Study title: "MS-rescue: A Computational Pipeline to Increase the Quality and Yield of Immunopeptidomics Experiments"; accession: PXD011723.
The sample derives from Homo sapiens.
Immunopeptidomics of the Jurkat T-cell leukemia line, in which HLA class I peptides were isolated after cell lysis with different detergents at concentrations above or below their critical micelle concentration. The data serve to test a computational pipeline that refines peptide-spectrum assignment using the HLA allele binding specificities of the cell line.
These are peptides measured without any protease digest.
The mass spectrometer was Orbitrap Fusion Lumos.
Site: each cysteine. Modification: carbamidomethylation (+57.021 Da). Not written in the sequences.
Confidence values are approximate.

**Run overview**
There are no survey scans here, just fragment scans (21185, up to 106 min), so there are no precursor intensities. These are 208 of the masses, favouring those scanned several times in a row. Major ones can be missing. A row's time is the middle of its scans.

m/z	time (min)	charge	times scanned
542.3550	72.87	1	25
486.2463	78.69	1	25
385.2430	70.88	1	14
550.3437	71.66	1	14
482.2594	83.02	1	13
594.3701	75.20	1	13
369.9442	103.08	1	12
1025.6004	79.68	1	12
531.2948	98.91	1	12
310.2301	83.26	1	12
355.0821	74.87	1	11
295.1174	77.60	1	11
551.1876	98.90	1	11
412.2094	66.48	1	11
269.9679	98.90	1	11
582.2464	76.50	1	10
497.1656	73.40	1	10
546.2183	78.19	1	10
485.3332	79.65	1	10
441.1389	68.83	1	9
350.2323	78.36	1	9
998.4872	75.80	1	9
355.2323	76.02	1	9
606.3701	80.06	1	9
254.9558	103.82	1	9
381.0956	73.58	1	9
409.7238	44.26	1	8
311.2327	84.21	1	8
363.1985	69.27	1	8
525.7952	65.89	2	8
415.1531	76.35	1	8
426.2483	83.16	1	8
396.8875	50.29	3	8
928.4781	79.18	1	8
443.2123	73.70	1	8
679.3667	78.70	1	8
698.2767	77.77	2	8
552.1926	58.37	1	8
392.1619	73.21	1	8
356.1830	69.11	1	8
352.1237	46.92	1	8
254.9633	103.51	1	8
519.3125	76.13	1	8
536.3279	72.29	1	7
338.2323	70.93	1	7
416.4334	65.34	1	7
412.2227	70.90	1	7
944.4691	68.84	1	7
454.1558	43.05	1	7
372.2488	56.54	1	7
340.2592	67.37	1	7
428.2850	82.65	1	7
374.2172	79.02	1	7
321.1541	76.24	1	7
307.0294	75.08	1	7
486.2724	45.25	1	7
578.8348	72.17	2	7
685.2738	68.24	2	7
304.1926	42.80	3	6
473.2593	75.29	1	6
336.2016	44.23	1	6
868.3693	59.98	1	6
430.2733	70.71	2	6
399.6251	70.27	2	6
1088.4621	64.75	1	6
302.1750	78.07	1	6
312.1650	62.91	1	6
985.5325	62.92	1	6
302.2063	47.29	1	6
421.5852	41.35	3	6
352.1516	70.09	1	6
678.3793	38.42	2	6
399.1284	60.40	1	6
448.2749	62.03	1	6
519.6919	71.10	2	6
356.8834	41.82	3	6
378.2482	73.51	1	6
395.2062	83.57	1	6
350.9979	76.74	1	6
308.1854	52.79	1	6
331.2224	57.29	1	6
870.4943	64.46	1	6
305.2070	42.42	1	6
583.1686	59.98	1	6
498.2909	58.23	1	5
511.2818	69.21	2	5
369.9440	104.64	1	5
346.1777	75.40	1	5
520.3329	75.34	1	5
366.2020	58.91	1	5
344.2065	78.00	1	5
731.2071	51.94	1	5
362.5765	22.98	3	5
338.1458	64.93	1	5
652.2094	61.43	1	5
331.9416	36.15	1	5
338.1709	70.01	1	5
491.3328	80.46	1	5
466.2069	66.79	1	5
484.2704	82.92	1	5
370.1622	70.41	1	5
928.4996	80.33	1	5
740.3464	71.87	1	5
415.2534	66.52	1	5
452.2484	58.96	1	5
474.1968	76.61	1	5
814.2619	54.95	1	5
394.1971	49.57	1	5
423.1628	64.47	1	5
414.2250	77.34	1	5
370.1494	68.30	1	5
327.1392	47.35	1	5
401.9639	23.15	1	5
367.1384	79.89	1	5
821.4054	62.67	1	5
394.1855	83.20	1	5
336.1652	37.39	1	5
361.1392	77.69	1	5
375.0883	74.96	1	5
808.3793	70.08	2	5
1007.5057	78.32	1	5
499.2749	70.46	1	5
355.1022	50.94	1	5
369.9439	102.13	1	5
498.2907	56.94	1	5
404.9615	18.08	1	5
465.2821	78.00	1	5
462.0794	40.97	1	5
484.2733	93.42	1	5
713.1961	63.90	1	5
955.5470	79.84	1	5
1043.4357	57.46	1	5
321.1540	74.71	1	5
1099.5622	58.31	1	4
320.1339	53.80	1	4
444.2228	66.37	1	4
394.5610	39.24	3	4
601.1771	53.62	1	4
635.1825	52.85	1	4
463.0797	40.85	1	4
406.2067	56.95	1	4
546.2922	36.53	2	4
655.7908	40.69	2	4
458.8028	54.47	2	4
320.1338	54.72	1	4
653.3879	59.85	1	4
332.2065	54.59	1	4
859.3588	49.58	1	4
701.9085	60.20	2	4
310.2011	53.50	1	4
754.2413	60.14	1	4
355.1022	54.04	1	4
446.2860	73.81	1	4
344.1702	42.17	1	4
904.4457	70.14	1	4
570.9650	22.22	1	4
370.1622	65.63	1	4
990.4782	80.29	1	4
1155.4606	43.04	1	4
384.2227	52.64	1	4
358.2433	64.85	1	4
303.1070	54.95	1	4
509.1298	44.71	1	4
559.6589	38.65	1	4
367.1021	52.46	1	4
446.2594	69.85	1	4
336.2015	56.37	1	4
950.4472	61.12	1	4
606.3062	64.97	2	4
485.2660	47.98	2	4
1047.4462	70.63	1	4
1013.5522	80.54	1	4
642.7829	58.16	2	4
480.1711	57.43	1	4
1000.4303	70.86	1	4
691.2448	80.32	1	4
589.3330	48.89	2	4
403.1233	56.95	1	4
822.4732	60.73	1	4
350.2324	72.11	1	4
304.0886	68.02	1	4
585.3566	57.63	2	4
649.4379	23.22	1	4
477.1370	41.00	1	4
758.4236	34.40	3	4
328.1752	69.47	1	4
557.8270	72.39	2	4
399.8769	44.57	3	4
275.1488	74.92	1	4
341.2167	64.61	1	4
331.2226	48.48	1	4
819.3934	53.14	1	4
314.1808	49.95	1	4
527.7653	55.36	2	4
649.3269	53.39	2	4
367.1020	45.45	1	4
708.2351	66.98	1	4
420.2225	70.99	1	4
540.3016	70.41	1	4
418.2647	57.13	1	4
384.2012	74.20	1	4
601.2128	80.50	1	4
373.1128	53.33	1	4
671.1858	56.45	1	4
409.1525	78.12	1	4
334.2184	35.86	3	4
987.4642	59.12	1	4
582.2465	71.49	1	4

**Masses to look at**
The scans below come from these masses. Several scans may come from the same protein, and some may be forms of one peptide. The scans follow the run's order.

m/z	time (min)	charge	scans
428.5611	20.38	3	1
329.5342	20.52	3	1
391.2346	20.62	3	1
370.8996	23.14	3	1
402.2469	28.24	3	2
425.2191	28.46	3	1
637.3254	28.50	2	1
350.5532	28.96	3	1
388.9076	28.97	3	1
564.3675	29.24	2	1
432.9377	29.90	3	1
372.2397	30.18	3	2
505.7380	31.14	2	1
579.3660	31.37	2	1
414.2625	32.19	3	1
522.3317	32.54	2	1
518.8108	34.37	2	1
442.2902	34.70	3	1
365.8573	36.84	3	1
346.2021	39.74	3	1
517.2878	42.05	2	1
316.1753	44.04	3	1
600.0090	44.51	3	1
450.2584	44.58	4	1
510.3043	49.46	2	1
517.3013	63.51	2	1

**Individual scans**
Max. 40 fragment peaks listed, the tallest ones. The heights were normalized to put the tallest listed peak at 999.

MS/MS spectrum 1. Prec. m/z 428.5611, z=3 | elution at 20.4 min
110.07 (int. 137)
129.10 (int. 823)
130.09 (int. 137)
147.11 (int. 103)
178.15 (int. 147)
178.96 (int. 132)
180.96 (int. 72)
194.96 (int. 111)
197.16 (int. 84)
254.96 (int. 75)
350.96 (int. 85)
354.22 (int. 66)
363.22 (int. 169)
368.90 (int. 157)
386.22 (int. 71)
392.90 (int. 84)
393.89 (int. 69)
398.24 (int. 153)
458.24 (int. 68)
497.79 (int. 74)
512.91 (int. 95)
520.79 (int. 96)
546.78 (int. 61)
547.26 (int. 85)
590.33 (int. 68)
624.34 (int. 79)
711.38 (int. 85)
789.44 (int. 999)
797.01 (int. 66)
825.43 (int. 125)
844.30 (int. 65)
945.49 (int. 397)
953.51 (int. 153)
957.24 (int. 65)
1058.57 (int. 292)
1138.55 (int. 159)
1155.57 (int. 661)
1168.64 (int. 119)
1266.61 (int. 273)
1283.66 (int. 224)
Annotation: 147.11 y1 +K, 624.34 y5, 711.38 y6 +S, 825.43 y7 +N, 953.51 y8 +K, 1155.57 y10 +SD, 129.10 y1-H2O, 130.09 y1-NH3, 1138.55 y10-NH3, 1283.66 precursor
Top candidate: KSDKNSSFRSK
Conf.: 0.99
Could also be: n/a
From: Chromosome-associated kinesin KIF4A (KIF4A, O95239)

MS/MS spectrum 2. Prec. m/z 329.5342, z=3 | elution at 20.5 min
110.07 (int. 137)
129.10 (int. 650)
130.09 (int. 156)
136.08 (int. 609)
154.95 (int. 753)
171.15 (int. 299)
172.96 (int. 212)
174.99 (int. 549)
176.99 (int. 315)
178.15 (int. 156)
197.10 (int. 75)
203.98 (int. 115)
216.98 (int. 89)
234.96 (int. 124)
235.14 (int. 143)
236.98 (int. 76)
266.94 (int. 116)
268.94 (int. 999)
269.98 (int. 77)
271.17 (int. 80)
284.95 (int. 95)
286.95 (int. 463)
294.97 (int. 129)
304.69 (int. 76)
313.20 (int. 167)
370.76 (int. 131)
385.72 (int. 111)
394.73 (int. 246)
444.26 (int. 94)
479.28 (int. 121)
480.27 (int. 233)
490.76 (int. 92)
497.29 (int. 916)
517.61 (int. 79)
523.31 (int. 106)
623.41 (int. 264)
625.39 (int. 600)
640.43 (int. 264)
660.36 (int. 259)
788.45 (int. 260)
Annotation: 497.29 y4, 625.39 y5 +K, 313.20 y5++, 788.45 y6 +Y, 394.73 y6++, 444.26 y7++ +V, 129.10 y1-H2O, 130.09 y1-NH3, 479.28 y4-H2O, 480.27 y4-NH3, 304.69 y5-NH3++, 171.15 a2, 110.07 imm(H), 136.08 imm(Y)
Top candidate: VVYKGRHK
Conf.: 0.98
Could also be: n/a
From: Cyclin-dependent kinase 1 (CDK1, P06493)

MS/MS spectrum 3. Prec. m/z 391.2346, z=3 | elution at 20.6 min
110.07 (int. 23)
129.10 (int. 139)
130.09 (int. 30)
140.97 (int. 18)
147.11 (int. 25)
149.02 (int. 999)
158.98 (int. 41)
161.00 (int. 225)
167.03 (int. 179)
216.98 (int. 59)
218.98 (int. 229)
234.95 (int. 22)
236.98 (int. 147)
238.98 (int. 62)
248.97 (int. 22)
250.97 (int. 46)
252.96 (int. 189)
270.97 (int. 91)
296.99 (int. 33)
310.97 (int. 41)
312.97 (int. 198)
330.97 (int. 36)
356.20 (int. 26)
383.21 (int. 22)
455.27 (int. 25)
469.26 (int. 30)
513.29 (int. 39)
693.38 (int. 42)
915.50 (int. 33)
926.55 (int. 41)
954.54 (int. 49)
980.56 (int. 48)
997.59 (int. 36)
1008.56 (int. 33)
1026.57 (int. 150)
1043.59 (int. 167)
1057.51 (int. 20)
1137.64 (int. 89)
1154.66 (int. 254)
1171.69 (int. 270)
Annotation: 147.11 y1 +K, 1043.59 y9, 954.54 b8, 513.29 b9++ +A, 129.10 y1-H2O, 130.09 y1-NH3, 1026.57 y9-NH3, 469.26 b8-NH3++, 1008.56 b9-NH3, 926.55 a8, 1171.69 precursor
Top candidate: KIRSSPREAK
Conf.: 0.90
Could also be: n/a
From: Nuclear ubiquitous casein and cyclin-dependent kinase substrate 1 (NUCKS1, Q9H1E3)

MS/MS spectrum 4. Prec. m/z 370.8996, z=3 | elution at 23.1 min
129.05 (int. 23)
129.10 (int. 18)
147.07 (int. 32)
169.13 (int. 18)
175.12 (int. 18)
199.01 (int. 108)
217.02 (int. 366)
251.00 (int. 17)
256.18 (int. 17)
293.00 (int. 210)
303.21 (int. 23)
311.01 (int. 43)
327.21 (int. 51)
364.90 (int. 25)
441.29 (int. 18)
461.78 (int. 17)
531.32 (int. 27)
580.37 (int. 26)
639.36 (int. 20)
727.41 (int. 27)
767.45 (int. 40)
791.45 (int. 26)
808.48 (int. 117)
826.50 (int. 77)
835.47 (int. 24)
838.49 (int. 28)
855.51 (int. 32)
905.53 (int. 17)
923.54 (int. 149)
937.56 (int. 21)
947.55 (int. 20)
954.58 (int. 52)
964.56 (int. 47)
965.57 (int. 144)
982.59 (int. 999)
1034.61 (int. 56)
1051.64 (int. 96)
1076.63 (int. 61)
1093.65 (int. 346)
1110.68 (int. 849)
Annotation: 303.21 y2 +RK, 531.32 y4 +LD, 855.51 y7 +APR, 954.58 y8 +V, 256.18 b2 +RV, 327.21 b3 +A, 580.37 b5 +PR, 808.48 b7 +LD, 129.10 y1-H2O, 767.45 y6-NH3, 838.49 y7-NH3, 937.56 y8-NH3, 791.45 b7-NH3, 947.55 b8-NH3, 364.90 precursor-H2O+++, 1110.68 precursor
Top candidate: RVAPRLDRK
Conf.: 0.90
Could also be: n/a
From: E3 ubiquitin-protein ligase TRIP12 (TRIP12, Q14669)

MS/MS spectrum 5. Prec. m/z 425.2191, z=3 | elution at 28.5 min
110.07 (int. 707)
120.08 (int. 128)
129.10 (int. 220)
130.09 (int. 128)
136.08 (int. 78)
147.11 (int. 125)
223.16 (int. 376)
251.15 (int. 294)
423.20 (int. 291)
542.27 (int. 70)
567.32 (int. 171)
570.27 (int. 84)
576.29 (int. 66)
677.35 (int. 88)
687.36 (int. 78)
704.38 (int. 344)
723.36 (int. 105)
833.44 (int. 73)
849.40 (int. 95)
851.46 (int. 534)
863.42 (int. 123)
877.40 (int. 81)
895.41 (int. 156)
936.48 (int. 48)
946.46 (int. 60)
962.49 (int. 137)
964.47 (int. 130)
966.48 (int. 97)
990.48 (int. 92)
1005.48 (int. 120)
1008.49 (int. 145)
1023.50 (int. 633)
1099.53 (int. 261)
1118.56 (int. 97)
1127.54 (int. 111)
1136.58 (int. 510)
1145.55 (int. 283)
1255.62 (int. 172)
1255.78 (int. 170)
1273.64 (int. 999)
Annotation: 147.11 y1 +K, 567.32 y4 +RTY, 704.38 y5 +H, 851.46 y6 +F, 966.48 y7 +D, 1023.50 y8 +G, 1136.58 y9 +L, 251.15 b2 +HL, 423.20 b4 +GD, 570.27 b5 +F, 863.42 b7 +HR, 964.47 b8 +T, 1127.54 b9 +Y, 129.10 y1-H2O, 130.09 y1-NH3, 687.36 y5-NH3, 833.44 y6-H2O, 1005.48 y8-H2O, 1118.56 y9-H2O, 946.46 b8-H2O, 223.16 a2, 542.27 a5, 936.48 a8, 1273.64 precursor, 110.07 imm(H), 120.08 imm(F), 136.08 imm(Y)
Top candidate: HLGDFHRTYK
Conf.: 0.99
Could also be: n/a
From: Proteasome inhibitor PI31 subunit (PSMF1, Q92530)

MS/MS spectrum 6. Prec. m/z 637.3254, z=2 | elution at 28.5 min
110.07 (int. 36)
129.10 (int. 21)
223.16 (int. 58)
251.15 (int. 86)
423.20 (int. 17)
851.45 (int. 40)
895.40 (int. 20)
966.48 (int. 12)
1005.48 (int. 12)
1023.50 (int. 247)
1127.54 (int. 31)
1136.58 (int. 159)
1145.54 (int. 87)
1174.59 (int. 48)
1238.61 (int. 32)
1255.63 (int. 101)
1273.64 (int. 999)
Same neutral mass as scan 5, at another charge and at about the same time. Recurring here: scan 5's b2, b4, b9, y6, y7, y8 and y9.
Annotation: 851.45 y6, 966.48 y7 +D, 1023.50 y8 +G, 1136.58 y9 +L, 251.15 b2 +HL, 423.20 b4 +GD, 1127.54 b9, 129.10 y1-H2O, 1005.48 y8-H2O, 223.16 a2, 1273.64 precursor, 110.07 imm(H)
Top candidate: HLGDFHRTYK
Conf.: 0.99
Could also be: n/a
From: Proteasome inhibitor PI31 subunit (PSMF1, Q92530)

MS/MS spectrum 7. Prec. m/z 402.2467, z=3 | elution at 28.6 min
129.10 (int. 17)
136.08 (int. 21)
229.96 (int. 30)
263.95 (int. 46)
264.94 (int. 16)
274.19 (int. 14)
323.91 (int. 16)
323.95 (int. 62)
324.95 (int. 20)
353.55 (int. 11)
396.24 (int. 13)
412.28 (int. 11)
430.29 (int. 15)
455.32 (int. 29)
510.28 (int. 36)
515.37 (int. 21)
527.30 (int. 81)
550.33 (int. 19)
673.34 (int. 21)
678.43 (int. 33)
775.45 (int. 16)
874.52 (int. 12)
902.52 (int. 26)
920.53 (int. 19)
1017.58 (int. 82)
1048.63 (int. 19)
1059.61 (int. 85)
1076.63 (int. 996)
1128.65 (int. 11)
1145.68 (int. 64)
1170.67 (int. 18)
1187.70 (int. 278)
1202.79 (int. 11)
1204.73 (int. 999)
Annotation: 515.37 y4, 678.43 y5 +Y, 1048.63 y8 +VRD, 412.28 b3 +RVR, 527.30 b4 +D, 902.52 b7 +YLV, 129.10 y1-H2O, 775.45 y6-H2O, 510.28 b4-NH3, 673.34 b5-NH3, 874.52 a7, 396.24 precursor-H2O+++, 1204.73 precursor, 136.08 imm(Y)
Top candidate: RVRDYLVRK
Conf.: 0.90
Could also be: n/a
From: GTP-binding protein 1 (GTPBP1, O00178)

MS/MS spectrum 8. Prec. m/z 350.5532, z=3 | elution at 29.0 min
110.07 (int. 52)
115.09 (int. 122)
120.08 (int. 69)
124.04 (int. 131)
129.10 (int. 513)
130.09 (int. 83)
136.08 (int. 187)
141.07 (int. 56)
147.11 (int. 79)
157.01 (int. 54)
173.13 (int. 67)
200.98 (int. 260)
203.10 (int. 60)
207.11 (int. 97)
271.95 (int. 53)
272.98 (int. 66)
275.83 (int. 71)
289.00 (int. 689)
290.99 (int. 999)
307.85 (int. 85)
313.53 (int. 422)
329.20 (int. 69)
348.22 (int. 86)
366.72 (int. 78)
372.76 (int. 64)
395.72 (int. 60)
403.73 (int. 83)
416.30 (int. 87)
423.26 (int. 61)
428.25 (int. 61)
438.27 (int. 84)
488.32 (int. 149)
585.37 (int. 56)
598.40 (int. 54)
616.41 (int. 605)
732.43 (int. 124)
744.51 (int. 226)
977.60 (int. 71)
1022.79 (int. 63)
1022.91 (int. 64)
Annotation: 147.11 y1 +K, 416.30 y3 +LR, 616.41 y5 +SI, 744.51 y6 +K, 372.76 y6++, 129.10 y1-H2O, 130.09 y1-NH3, 598.40 y5-H2O, 115.09 a2, 136.08 imm(Y)
Top candidate: AAYKSILRK
Conf.: 0.99
Could also be: n/a
From: DmX-like protein 1 (DMXL1, Q9Y485)

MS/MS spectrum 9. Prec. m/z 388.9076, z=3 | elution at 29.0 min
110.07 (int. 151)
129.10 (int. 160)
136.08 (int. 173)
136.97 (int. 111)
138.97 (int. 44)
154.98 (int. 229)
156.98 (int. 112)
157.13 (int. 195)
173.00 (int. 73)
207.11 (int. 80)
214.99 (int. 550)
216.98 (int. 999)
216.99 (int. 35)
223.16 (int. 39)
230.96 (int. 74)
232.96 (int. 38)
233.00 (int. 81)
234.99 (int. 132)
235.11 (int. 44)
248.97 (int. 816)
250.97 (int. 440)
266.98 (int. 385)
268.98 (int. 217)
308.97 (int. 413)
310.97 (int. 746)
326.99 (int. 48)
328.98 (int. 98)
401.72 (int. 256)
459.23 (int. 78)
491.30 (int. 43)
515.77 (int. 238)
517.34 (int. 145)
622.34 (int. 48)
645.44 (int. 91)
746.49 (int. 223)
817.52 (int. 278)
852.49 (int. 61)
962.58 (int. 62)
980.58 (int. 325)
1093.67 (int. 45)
Annotation: 517.34 y4, 645.44 y5 +K, 746.49 y6 +T, 817.52 y7 +A, 980.58 y8 +Y, 1093.67 y9 +L, 129.10 y1-H2O, 962.58 y8-H2O, 157.13 a2, 136.08 imm(Y)
Top candidate: ALYATKTLRK
Conf.: 0.99
Could also be: n/a
From: Serine/threonine-protein kinase LATS1 (LATS1, O95835)

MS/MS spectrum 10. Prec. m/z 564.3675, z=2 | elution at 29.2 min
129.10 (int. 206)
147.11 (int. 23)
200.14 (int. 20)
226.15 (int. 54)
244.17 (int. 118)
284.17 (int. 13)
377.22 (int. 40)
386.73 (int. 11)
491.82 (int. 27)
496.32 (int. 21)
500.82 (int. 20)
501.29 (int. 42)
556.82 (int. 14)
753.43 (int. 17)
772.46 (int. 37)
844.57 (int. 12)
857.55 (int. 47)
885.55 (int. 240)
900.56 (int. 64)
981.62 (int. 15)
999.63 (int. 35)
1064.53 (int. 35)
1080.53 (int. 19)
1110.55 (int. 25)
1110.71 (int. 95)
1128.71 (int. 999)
Annotation: 147.11 y1 +K, 284.17 y2 +H, 496.32 y4 +VI, 900.56 y7 +YKL, 999.63 y8 +V, 844.57 b7, 981.62 b8 +H, 129.10 y1-H2O, 491.82 y8-NH3++
Top candidate: KVYKLVIHK
Conf.: 0.90
Could also be: n/a
From: GATOR1 complex protein DEPDC5 (DEPDC5, O75140)

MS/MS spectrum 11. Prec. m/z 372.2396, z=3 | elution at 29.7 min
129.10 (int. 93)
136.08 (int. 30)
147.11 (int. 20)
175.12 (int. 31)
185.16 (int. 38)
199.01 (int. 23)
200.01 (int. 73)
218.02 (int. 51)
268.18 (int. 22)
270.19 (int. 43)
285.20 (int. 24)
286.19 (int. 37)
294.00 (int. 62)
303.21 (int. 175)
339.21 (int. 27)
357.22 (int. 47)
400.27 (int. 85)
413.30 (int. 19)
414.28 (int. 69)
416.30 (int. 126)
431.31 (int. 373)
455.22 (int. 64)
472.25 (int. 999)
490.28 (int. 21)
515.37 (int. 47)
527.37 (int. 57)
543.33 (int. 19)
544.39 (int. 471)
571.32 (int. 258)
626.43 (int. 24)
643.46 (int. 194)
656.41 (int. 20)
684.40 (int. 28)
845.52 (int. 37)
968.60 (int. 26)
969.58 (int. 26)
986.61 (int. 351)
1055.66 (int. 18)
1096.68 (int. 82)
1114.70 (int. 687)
Annotation: 147.11 y1 +K, 303.21 y2 +R, 431.31 y3 +K, 544.39 y4 +L, 643.46 y5 +V, 845.52 y7 +SD, 270.19 b2 +RL, 357.22 b3 +S, 472.25 b4 +D, 571.32 b5 +V, 684.40 b6 +L, 968.60 b8 +KR, 129.10 y1-H2O, 285.20 y2-H2O, 286.19 y2-NH3, 413.30 y3-H2O, 414.28 y3-NH3, 527.37 y4-NH3, 626.43 y5-NH3, 339.21 b3-H2O, 455.22 b4-NH3, 543.33 a5, 656.41 a6, 1114.70 precursor
Top candidate: RLSDVLKRK
Conf.: 0.99
Could also be: n/a
From: E3 ubiquitin-protein ligase TRIP12 (TRIP12, Q14669)

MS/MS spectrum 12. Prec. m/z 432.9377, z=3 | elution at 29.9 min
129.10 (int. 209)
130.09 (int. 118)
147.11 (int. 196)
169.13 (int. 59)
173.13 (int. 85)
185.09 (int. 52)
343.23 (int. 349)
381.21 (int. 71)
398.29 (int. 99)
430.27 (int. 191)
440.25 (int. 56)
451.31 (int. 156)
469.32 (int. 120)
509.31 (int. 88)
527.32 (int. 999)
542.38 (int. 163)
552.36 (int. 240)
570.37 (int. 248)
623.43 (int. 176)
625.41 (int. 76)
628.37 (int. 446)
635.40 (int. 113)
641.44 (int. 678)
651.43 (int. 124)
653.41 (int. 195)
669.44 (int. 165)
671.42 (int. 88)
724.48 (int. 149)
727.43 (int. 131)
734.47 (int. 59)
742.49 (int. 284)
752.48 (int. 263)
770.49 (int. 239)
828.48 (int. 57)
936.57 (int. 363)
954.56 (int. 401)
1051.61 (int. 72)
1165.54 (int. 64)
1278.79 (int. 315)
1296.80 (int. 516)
Annotation: 147.11 y1 +K, 343.23 y3 +PV, 430.27 y4 +S, 527.32 y5 +P, 628.37 y6 +T, 727.43 y7 +V, 828.48 y8 +T, 398.29 b3 +RLK, 469.32 b4 +A, 570.37 b5 +T, 669.44 b6 +V, 770.49 b7 +T, 954.56 b9 +PS, 129.10 y1-H2O, 130.09 y1-NH3, 509.31 y5-H2O, 451.31 b4-H2O, 552.36 b5-H2O, 651.43 b6-H2O, 752.48 b7-H2O, 936.57 b9-H2O, 542.38 a5, 641.44 a6, 742.49 a7, 1296.80 precursor, 185.09 internal PS, 381.21 internal PSPV
Top candidate: RLKATVTPSPVK
Conf.: 0.99
Could also be: n/a
From: Nuclear ubiquitous casein and cyclin-dependent kinase substrate 1 (NUCKS1, Q9H1E3)

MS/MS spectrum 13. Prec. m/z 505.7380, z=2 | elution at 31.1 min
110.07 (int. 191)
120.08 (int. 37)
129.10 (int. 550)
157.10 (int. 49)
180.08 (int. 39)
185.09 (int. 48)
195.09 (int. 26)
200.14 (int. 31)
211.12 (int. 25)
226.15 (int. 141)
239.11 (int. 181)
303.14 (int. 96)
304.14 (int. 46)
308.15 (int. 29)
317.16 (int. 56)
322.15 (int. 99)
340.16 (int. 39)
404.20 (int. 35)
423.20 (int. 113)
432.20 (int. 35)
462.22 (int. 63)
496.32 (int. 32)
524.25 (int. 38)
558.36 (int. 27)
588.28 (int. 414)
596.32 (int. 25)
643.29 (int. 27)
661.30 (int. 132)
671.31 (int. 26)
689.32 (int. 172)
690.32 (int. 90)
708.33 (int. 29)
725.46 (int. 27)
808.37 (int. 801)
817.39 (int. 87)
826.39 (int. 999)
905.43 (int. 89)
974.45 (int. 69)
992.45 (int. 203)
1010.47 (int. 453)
Annotation: 303.14 y2 +HF, 588.28 y5 +PST, 689.32 y6 +T, 826.39 y7 +H, 462.22 y8++ +P, 185.09 b2 +SP, 322.15 b3 +H, 423.20 b4 +T, 708.33 b7 +PST, 671.31 y6-H2O, 808.37 y7-H2O, 905.43 y8-H2O, 690.32 b7-H2O, 157.10 a2, 1010.47 precursor, 211.12 internal HT-CO, 239.11 internal HT, 110.07 imm(H), 120.08 imm(F)
Top candidate: SPHTPSTHF
Conf.: 0.99
Could also be: n/a
From: Transcription factor Dp-1 (TFDP1, Q14186)

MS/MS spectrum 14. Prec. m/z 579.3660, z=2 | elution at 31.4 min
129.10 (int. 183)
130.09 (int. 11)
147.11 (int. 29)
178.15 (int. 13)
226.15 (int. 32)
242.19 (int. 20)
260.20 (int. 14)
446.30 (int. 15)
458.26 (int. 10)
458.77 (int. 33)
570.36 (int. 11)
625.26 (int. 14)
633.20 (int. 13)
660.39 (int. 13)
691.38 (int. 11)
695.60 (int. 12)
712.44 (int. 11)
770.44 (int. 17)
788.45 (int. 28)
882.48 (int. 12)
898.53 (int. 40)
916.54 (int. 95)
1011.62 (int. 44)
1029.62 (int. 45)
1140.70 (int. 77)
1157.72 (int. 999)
Annotation: 147.11 y1 +K, 260.20 y2 +L, 446.30 y4 +SV, 660.39 y6 +VD, 788.45 y7 +Q, 916.54 y8 +K, 458.77 y8++, 1029.62 y9 +I, 242.19 b2 +KI, 712.44 b6, 898.53 b8 +SV, 1011.62 b9 +L, 129.10 y1-H2O, 130.09 y1-NH3, 770.44 y7-H2O, 570.36 precursor-H2O++, 1157.72 precursor
Top candidate: KIKQVDSVLK
Conf.: 0.99
Could also be: n/a
From: Nesprin-2 (SYNE2, Q8WXH0)

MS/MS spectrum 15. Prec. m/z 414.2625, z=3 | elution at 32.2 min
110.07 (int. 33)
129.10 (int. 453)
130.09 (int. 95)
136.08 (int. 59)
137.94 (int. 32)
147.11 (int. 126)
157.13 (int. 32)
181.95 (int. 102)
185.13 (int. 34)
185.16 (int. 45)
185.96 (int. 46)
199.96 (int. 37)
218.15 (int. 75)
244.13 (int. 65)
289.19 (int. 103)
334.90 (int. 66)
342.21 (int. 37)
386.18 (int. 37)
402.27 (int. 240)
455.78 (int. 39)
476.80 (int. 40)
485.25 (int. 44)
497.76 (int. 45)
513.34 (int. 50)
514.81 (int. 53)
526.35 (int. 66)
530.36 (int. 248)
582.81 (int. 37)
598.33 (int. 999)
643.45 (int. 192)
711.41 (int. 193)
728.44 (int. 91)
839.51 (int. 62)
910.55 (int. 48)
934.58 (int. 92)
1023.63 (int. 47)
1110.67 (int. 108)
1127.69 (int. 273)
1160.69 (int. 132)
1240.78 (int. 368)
Annotation: 147.11 y1 +K, 218.15 y2 +A, 289.19 y3 +A, 402.27 y4 +L, 530.36 y5 +K, 643.45 y6 +I, 514.81 y9++ +RND, 1127.69 y10 +V, 598.33 b5, 711.41 b6 +I, 839.51 b7 +K, 476.80 b8++ +L, 1023.63 b9 +A, 129.10 y1-H2O, 130.09 y1-NH3, 513.34 y5-NH3, 1110.67 y10-NH3, 934.58 b8-H2O, 185.16 a2, 1240.78 precursor, 157.13 internal LA-CO, 185.13 internal LA, 386.18 internal RND, 485.25 internal VRND
Top candidate: IVRNDIKLAAK
Conf.: 0.99
Could also be: n/a
From: Serrate RNA effector molecule homolog (SRRT, Q9BXP5)

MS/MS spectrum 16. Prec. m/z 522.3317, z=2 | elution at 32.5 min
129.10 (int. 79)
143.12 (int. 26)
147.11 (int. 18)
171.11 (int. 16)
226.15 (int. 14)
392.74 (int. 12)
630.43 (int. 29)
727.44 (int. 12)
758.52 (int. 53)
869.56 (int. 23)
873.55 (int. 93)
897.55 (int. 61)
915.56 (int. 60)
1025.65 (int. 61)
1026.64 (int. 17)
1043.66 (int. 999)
Annotation: 147.11 y1 +K, 630.43 y5, 758.52 y6 +K, 873.55 y7 +D, 171.11 b2 +GL, 392.74 b7++, 897.55 b8 +L, 129.10 y1-H2O, 143.12 a2, 869.56 a8, 1043.66 precursor
Top candidate: GLDKTRLLK
Conf.: 0.99
Could also be: n/a
From: Transducin-like enhancer protein 4 (TLE4, Q04727)

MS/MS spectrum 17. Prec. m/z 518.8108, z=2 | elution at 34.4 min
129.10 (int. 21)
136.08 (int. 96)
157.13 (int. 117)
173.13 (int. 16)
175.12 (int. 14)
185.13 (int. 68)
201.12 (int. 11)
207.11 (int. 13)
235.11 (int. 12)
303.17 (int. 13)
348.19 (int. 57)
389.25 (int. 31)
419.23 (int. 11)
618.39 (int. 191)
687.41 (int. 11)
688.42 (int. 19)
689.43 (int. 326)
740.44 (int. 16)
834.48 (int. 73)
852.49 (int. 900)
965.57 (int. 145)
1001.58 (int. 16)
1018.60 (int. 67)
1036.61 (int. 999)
Relative to scan 9, the neutral mass is about 128.09 Da lighter. Shifted by that mass: that scan's y4 to 389.25 (y3 here), y6 to 618.39 (y5 here), y7 to 689.43 (y6 here), y8 to 852.49 (y7 here), y9 to 965.57 (y8 here).
Annotation: 175.12 y1 +R, 389.25 y3 +TL, 618.39 y5 +TK, 689.43 y6 +A, 852.49 y7 +Y, 965.57 y8 +L, 185.13 b2 +AL, 348.19 b3 +Y, 419.23 b4 +A, 834.48 y7-H2O, 157.13 a2, 1036.61 precursor, 207.11 internal YA-CO, 235.11 internal YA, 136.08 imm(Y)
Top candidate: ALYATKTLR
Conf.: 0.99
Could also be: n/a
From: Serine/threonine-protein kinase LATS1 (LATS1, O95835)

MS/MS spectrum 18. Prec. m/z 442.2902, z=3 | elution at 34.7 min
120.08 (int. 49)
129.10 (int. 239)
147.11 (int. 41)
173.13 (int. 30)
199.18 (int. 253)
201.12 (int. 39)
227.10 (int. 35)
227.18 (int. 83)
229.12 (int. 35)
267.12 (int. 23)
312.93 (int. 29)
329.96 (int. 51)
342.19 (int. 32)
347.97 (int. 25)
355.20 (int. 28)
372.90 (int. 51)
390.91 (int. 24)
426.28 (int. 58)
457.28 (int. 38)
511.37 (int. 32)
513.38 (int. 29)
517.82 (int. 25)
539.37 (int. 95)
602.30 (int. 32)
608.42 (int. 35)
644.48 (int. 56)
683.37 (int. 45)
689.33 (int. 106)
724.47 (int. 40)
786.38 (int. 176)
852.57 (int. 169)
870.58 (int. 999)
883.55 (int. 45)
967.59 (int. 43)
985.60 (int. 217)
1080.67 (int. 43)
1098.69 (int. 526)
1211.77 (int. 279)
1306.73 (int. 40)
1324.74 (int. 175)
Annotation: 147.11 y1 +K, 644.48 y5, 870.58 y7 +PE, 985.60 y8 +D, 1098.69 y9 +L, 1211.77 y10 +I, 227.18 b2 +II, 129.10 y1-H2O, 852.57 y7-H2O, 967.59 y8-H2O, 1080.67 y9-H2O, 199.18 a2, 201.12 internal LD-CO, 227.10 internal PE, 229.12 internal LD, 355.20 internal PEK, 724.47 internal PEKIKK
Top candidate: IILDPEKIKKK
Conf.: 0.99
Could also be: n/a
From: Potassium/sodium hyperpolarization-activated cyclic nucleotide-gated channel 2 (HCN2, Q9UL51)

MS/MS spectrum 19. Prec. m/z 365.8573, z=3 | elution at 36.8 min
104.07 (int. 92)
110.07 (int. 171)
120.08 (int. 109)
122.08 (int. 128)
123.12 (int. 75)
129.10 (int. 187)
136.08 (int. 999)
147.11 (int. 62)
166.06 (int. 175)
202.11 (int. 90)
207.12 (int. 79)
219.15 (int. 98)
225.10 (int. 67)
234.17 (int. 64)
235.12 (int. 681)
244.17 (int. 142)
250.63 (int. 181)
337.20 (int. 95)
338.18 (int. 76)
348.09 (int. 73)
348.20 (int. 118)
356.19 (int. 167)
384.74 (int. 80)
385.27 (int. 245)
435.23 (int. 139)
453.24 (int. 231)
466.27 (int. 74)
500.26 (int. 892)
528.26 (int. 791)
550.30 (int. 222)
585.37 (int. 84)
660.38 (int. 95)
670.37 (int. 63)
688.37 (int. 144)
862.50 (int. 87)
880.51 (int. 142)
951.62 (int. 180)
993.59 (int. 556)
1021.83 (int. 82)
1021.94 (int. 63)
Annotation: 356.19 y3 +HSL, 453.24 y4 +P, 550.30 y5 +P, 435.23 y7++ +RY, 338.18 y3-H2O, 528.26 b4-H2O, 110.07 imm(H), 136.08 imm(Y)
Top candidate: EPRYPPHSL
Conf.: 0.99
Could also be: n/a
From: Nuclear receptor corepressor 2 (NCOR2, Q9Y618)

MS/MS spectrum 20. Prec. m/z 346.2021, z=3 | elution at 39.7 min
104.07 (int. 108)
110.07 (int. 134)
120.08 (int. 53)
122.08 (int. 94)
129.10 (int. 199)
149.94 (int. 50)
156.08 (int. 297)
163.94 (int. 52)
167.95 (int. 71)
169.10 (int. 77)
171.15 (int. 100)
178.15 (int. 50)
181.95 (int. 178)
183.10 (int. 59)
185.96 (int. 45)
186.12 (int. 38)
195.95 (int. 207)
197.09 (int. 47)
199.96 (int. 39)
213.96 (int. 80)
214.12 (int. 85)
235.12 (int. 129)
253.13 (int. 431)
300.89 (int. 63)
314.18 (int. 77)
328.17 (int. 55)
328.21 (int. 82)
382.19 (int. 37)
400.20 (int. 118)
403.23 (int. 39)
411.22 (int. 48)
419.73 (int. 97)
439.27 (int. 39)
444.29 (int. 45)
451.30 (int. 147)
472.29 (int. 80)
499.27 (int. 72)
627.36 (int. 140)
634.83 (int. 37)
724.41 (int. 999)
Annotation: 156.08 y1 +H, 253.13 y2 +P, 400.20 y3 +F, 499.27 y4 +V, 627.36 y5 +K, 314.18 y5++, 724.41 y6 +P, 419.73 y7++ +N, 235.12 y2-H2O, 382.19 y3-H2O, 411.22 y7-NH3++, 171.15 a2, 186.12 internal VN-CO, 214.12 internal VN, 439.27 internal VNPK, 472.29 internal PKVF, 110.07 imm(H), 120.08 imm(F)
Top candidate: VVNPKVFPH
Conf.: 0.99
Could also be: n/a
From: GATOR1 complex protein DEPDC5 (DEPDC5, O75140)

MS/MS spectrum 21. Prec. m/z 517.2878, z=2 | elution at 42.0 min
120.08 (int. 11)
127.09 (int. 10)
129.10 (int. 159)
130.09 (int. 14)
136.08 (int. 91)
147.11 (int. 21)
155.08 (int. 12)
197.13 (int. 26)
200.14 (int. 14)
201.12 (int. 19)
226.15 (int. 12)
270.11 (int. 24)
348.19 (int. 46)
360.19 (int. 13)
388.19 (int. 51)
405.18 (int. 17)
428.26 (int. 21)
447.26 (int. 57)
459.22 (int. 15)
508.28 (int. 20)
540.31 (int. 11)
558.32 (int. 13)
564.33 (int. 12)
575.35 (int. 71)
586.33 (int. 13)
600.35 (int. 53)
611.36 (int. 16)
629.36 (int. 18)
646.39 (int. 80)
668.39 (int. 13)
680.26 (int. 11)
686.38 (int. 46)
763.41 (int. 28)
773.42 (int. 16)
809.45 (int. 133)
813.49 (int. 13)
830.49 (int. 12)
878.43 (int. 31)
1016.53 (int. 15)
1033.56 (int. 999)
Annotation: 147.11 y1 +K, 348.19 y3 +SN, 447.26 y4 +V, 575.35 y5 +K, 646.39 y6 +A, 809.45 y7 +Y, 388.19 b3 +[Gln->pyro-Glu]-QLY, 459.22 b4 +A, 686.38 b6 +KV, 773.42 b7 +S, 129.10 y1-H2O, 130.09 y1-NH3, 558.32 y5-NH3, 629.36 y6-NH3, 197.13 a2, 360.19 a3, 508.28 precursor-H2O++, 1033.56 precursor, 136.08 imm(Y)
Top candidate: [Gln->pyro-Glu]-QLYAKVSNK
Conf.: 0.99
Could also be: n/a
From: Ubiquitin-associated and SH3 domain-containing protein A (UBASH3A, P57075)

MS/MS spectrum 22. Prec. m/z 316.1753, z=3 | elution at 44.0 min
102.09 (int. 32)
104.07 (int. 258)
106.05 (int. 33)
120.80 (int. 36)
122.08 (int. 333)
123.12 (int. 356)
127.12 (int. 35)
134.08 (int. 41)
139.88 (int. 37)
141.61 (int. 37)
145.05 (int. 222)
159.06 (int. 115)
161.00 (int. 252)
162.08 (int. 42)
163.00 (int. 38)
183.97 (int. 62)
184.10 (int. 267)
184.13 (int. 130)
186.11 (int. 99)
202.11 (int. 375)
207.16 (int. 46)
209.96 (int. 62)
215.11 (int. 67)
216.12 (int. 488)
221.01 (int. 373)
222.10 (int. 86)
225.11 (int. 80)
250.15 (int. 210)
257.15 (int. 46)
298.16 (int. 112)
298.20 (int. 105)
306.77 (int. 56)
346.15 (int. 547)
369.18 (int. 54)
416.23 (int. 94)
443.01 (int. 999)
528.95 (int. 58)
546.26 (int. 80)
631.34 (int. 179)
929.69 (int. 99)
Annotation: -
Top candidate: not identified

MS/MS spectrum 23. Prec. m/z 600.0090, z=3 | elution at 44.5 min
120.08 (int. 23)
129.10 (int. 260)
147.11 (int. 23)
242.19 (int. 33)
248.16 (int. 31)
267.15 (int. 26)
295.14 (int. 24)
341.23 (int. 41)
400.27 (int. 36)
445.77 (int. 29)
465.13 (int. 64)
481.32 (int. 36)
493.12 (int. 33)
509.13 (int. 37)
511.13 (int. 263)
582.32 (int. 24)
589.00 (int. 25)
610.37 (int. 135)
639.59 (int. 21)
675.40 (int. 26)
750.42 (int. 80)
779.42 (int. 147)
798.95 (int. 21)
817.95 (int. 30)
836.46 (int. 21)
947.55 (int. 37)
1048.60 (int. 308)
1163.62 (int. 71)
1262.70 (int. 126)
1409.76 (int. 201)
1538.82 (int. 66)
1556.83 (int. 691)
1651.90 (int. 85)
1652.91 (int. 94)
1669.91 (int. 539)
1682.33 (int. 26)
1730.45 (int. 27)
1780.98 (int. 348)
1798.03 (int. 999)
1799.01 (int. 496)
Annotation: 147.11 y1 +K, 248.16 y2 +T, 675.40 y6, 445.77 y8++ +SK, 947.55 y9 +G, 1048.60 y10 +T, 1163.62 y11 +D, 582.32 y11++, 1262.70 y12 +V, 1409.76 y13 +F, 1556.83 y14 +F, 1669.91 y15 +L, 242.19 b2 +KL, 750.42 b6, 1651.90 b15, 129.10 y1-H2O, 1538.82 y14-H2O, 267.15 internal FF-CO, 295.14 internal FF, 120.08 imm(F), 1652.91 b15 isotope
Top candidate: KLFFVDTGSKEKGLTK
Conf.: 0.99
Could also be: n/a
From: Ribosome biogenesis protein NOP53 (NOP53, Q9NZM5)

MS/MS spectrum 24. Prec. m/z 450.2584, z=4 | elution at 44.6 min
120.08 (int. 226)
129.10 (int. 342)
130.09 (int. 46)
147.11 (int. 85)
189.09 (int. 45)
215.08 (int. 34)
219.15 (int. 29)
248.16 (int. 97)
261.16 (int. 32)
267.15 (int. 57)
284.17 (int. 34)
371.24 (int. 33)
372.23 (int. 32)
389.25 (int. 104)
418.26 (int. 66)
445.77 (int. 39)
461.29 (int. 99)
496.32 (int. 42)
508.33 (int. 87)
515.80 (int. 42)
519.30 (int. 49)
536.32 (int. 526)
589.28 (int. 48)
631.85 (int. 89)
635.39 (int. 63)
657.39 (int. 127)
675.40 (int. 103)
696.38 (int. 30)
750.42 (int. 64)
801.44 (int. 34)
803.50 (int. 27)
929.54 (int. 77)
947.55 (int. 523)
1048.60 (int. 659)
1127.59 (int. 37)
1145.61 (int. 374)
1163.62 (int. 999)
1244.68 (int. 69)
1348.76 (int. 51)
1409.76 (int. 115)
Same neutral mass as scan 23, in a different charge state and at about the same time. Shared peaks include that scan's y1, y2, y6, y8++, y9, y10, y11 and y13.
Annotation: 147.11 y1 +K, 248.16 y2 +T, 418.26 y4 +GL, 675.40 y6 +EK, 803.50 y7 +K, 445.77 y8++ +S, 947.55 y9 +G, 1048.60 y10 +T, 1163.62 y11 +D, 631.85 y12++ +V, 1409.76 y13 +F, 389.25 b3 +KLF, 536.32 b4 +F, 635.39 b5 +V, 750.42 b6 +D, 129.10 y1-H2O, 130.09 y1-NH3, 657.39 y6-H2O, 929.54 y9-H2O, 515.80 y10-H2O++, 1145.61 y11-H2O, 1244.68 y12-H2O, 696.38 y13-H2O++, 371.24 b3-H2O, 372.23 b3-NH3, 519.30 b4-NH3, 508.33 a4, 261.16 internal LF, 120.08 imm(F)
Top candidate: KLFFVDTGSKEKGLTK
Conf.: 0.99
Could also be: n/a
From: Ribosome biogenesis protein NOP53 (NOP53, Q9NZM5)

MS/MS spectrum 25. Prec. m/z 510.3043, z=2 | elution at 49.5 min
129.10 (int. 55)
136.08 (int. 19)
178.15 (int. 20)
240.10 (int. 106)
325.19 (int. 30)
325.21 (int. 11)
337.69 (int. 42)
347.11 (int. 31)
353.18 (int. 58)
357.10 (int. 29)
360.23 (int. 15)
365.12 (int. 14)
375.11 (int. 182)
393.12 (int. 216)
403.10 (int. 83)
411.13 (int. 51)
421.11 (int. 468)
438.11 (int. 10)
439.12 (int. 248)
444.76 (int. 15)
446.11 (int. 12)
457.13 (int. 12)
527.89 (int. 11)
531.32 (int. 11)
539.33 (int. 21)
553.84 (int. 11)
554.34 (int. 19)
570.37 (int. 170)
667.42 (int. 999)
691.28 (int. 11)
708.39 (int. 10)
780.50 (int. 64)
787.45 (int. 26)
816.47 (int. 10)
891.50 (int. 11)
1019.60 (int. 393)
Annotation: 360.23 y3 +RGK, 570.37 y5 +PL, 667.42 y6 +P, 780.50 y7 +L, 240.10 b2 +[Gln->pyro-Glu]-QQ, 353.18 b3 +L, 816.47 b7, 129.10 y1-H2O, 325.19 a3, 1019.60 precursor
Top candidate: [Gln->pyro-Glu]-QQLPPLRGK
Conf.: 0.99
Could also be: n/a
From: Histone deacetylase 9 (HDAC9, Q9UKV0)

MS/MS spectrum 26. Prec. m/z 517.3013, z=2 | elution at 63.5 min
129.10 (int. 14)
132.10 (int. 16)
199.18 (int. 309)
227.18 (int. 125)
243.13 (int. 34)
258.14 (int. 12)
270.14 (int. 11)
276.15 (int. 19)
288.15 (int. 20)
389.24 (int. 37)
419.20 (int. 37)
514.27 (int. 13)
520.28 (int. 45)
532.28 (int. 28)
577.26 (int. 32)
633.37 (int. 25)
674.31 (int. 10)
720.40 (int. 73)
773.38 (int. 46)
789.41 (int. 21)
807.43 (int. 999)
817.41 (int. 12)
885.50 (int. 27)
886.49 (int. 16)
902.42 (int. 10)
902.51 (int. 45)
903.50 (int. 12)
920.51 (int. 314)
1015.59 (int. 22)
Annotation: 132.10 y1 +L, 520.28 y4 +LM[Oxidation]Q, 633.37 y5 +I, 720.40 y6 +S, 807.43 y7 +S, 920.51 y8 +L, 227.18 b2 +LL, 243.13 y2-NH3, 789.41 y7-H2O, 199.18 a2, 270.14 internal LSS-H2O, 288.15 internal LSS
Top candidate: LLSSILM[Oxidation]QL
Conf.: 0.99
Could also be: n/a
From: Dendritic cell-specific transmembrane protein (DCSTAMP, Q9H295)

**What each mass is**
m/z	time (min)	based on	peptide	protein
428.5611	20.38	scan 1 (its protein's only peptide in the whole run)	KSDKNSSFRSK	KIF4A (rests on one peptide)
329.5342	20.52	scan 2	VVYKGRHK	CDK1
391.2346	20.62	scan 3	KIRSSPREAK	NUCKS1
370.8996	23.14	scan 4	RVAPRLDRK	TRIP12
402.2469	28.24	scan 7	RVRDYLVRK	GTPBP1
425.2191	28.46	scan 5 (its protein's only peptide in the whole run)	HLGDFHRTYK	PSMF1 (rests on one peptide)
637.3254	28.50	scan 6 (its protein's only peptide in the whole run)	HLGDFHRTYK	PSMF1 (rests on one peptide)
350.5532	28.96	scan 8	AAYKSILRK	DMXL1
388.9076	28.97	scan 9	ALYATKTLRK	LATS1
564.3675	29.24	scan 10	KVYKLVIHK	DEPDC5
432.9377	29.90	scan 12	RLKATVTPSPVK	NUCKS1
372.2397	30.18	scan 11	RLSDVLKRK	TRIP12
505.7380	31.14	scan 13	SPHTPSTHF	TFDP1
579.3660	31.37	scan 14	KIKQVDSVLK	SYNE2
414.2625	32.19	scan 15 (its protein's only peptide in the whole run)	IVRNDIKLAAK	SRRT (rests on one peptide)
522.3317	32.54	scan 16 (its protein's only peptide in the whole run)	GLDKTRLLK	TLE4 (rests on one peptide)
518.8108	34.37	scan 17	ALYATKTLR	LATS1
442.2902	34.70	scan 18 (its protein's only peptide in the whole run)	IILDPEKIKKK	HCN2 (rests on one peptide)
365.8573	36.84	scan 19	EPRYPPHSL	NCOR2
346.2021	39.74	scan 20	VVNPKVFPH	DEPDC5
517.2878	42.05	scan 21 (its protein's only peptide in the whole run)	[Gln->pyro-Glu]-QLYAKVSNK	UBASH3A (rests on one peptide)
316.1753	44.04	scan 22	no label	-
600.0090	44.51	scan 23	KLFFVDTGSKEKGLTK	NOP53
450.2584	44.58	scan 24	KLFFVDTGSKEKGLTK	NOP53
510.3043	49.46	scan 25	[Gln->pyro-Glu]-QQLPPLRGK	HDAC9
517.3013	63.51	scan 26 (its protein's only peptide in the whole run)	LLSSILM[Oxidation]QL	DCSTAMP (rests on one peptide)

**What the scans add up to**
- Scans 3 and 12: 2 peptides of Nuclear ubiquitous casein and cyclin-dependent kinase substrate 1 (NUCKS1, Q9H1E3). These scans cover residues 36-45 and 173-184 of its 243 residues.
- Scans 4 and 11: 2 peptides of E3 ubiquitin-protein ligase TRIP12 (TRIP12, Q14669). These scans cover residues 995-1003 and 1581-1589 of its 1992 residues.
- Scans 9 and 17: 2 peptides of Serine/threonine-protein kinase LATS1 (LATS1, O95835). These scans cover residues 729-738 of its 1130 residues.
- Scans 10 and 20: 2 peptides of GATOR1 complex protein DEPDC5 (DEPDC5, O75140). These scans cover residues 5-13 and 24-32 of its 1603 residues.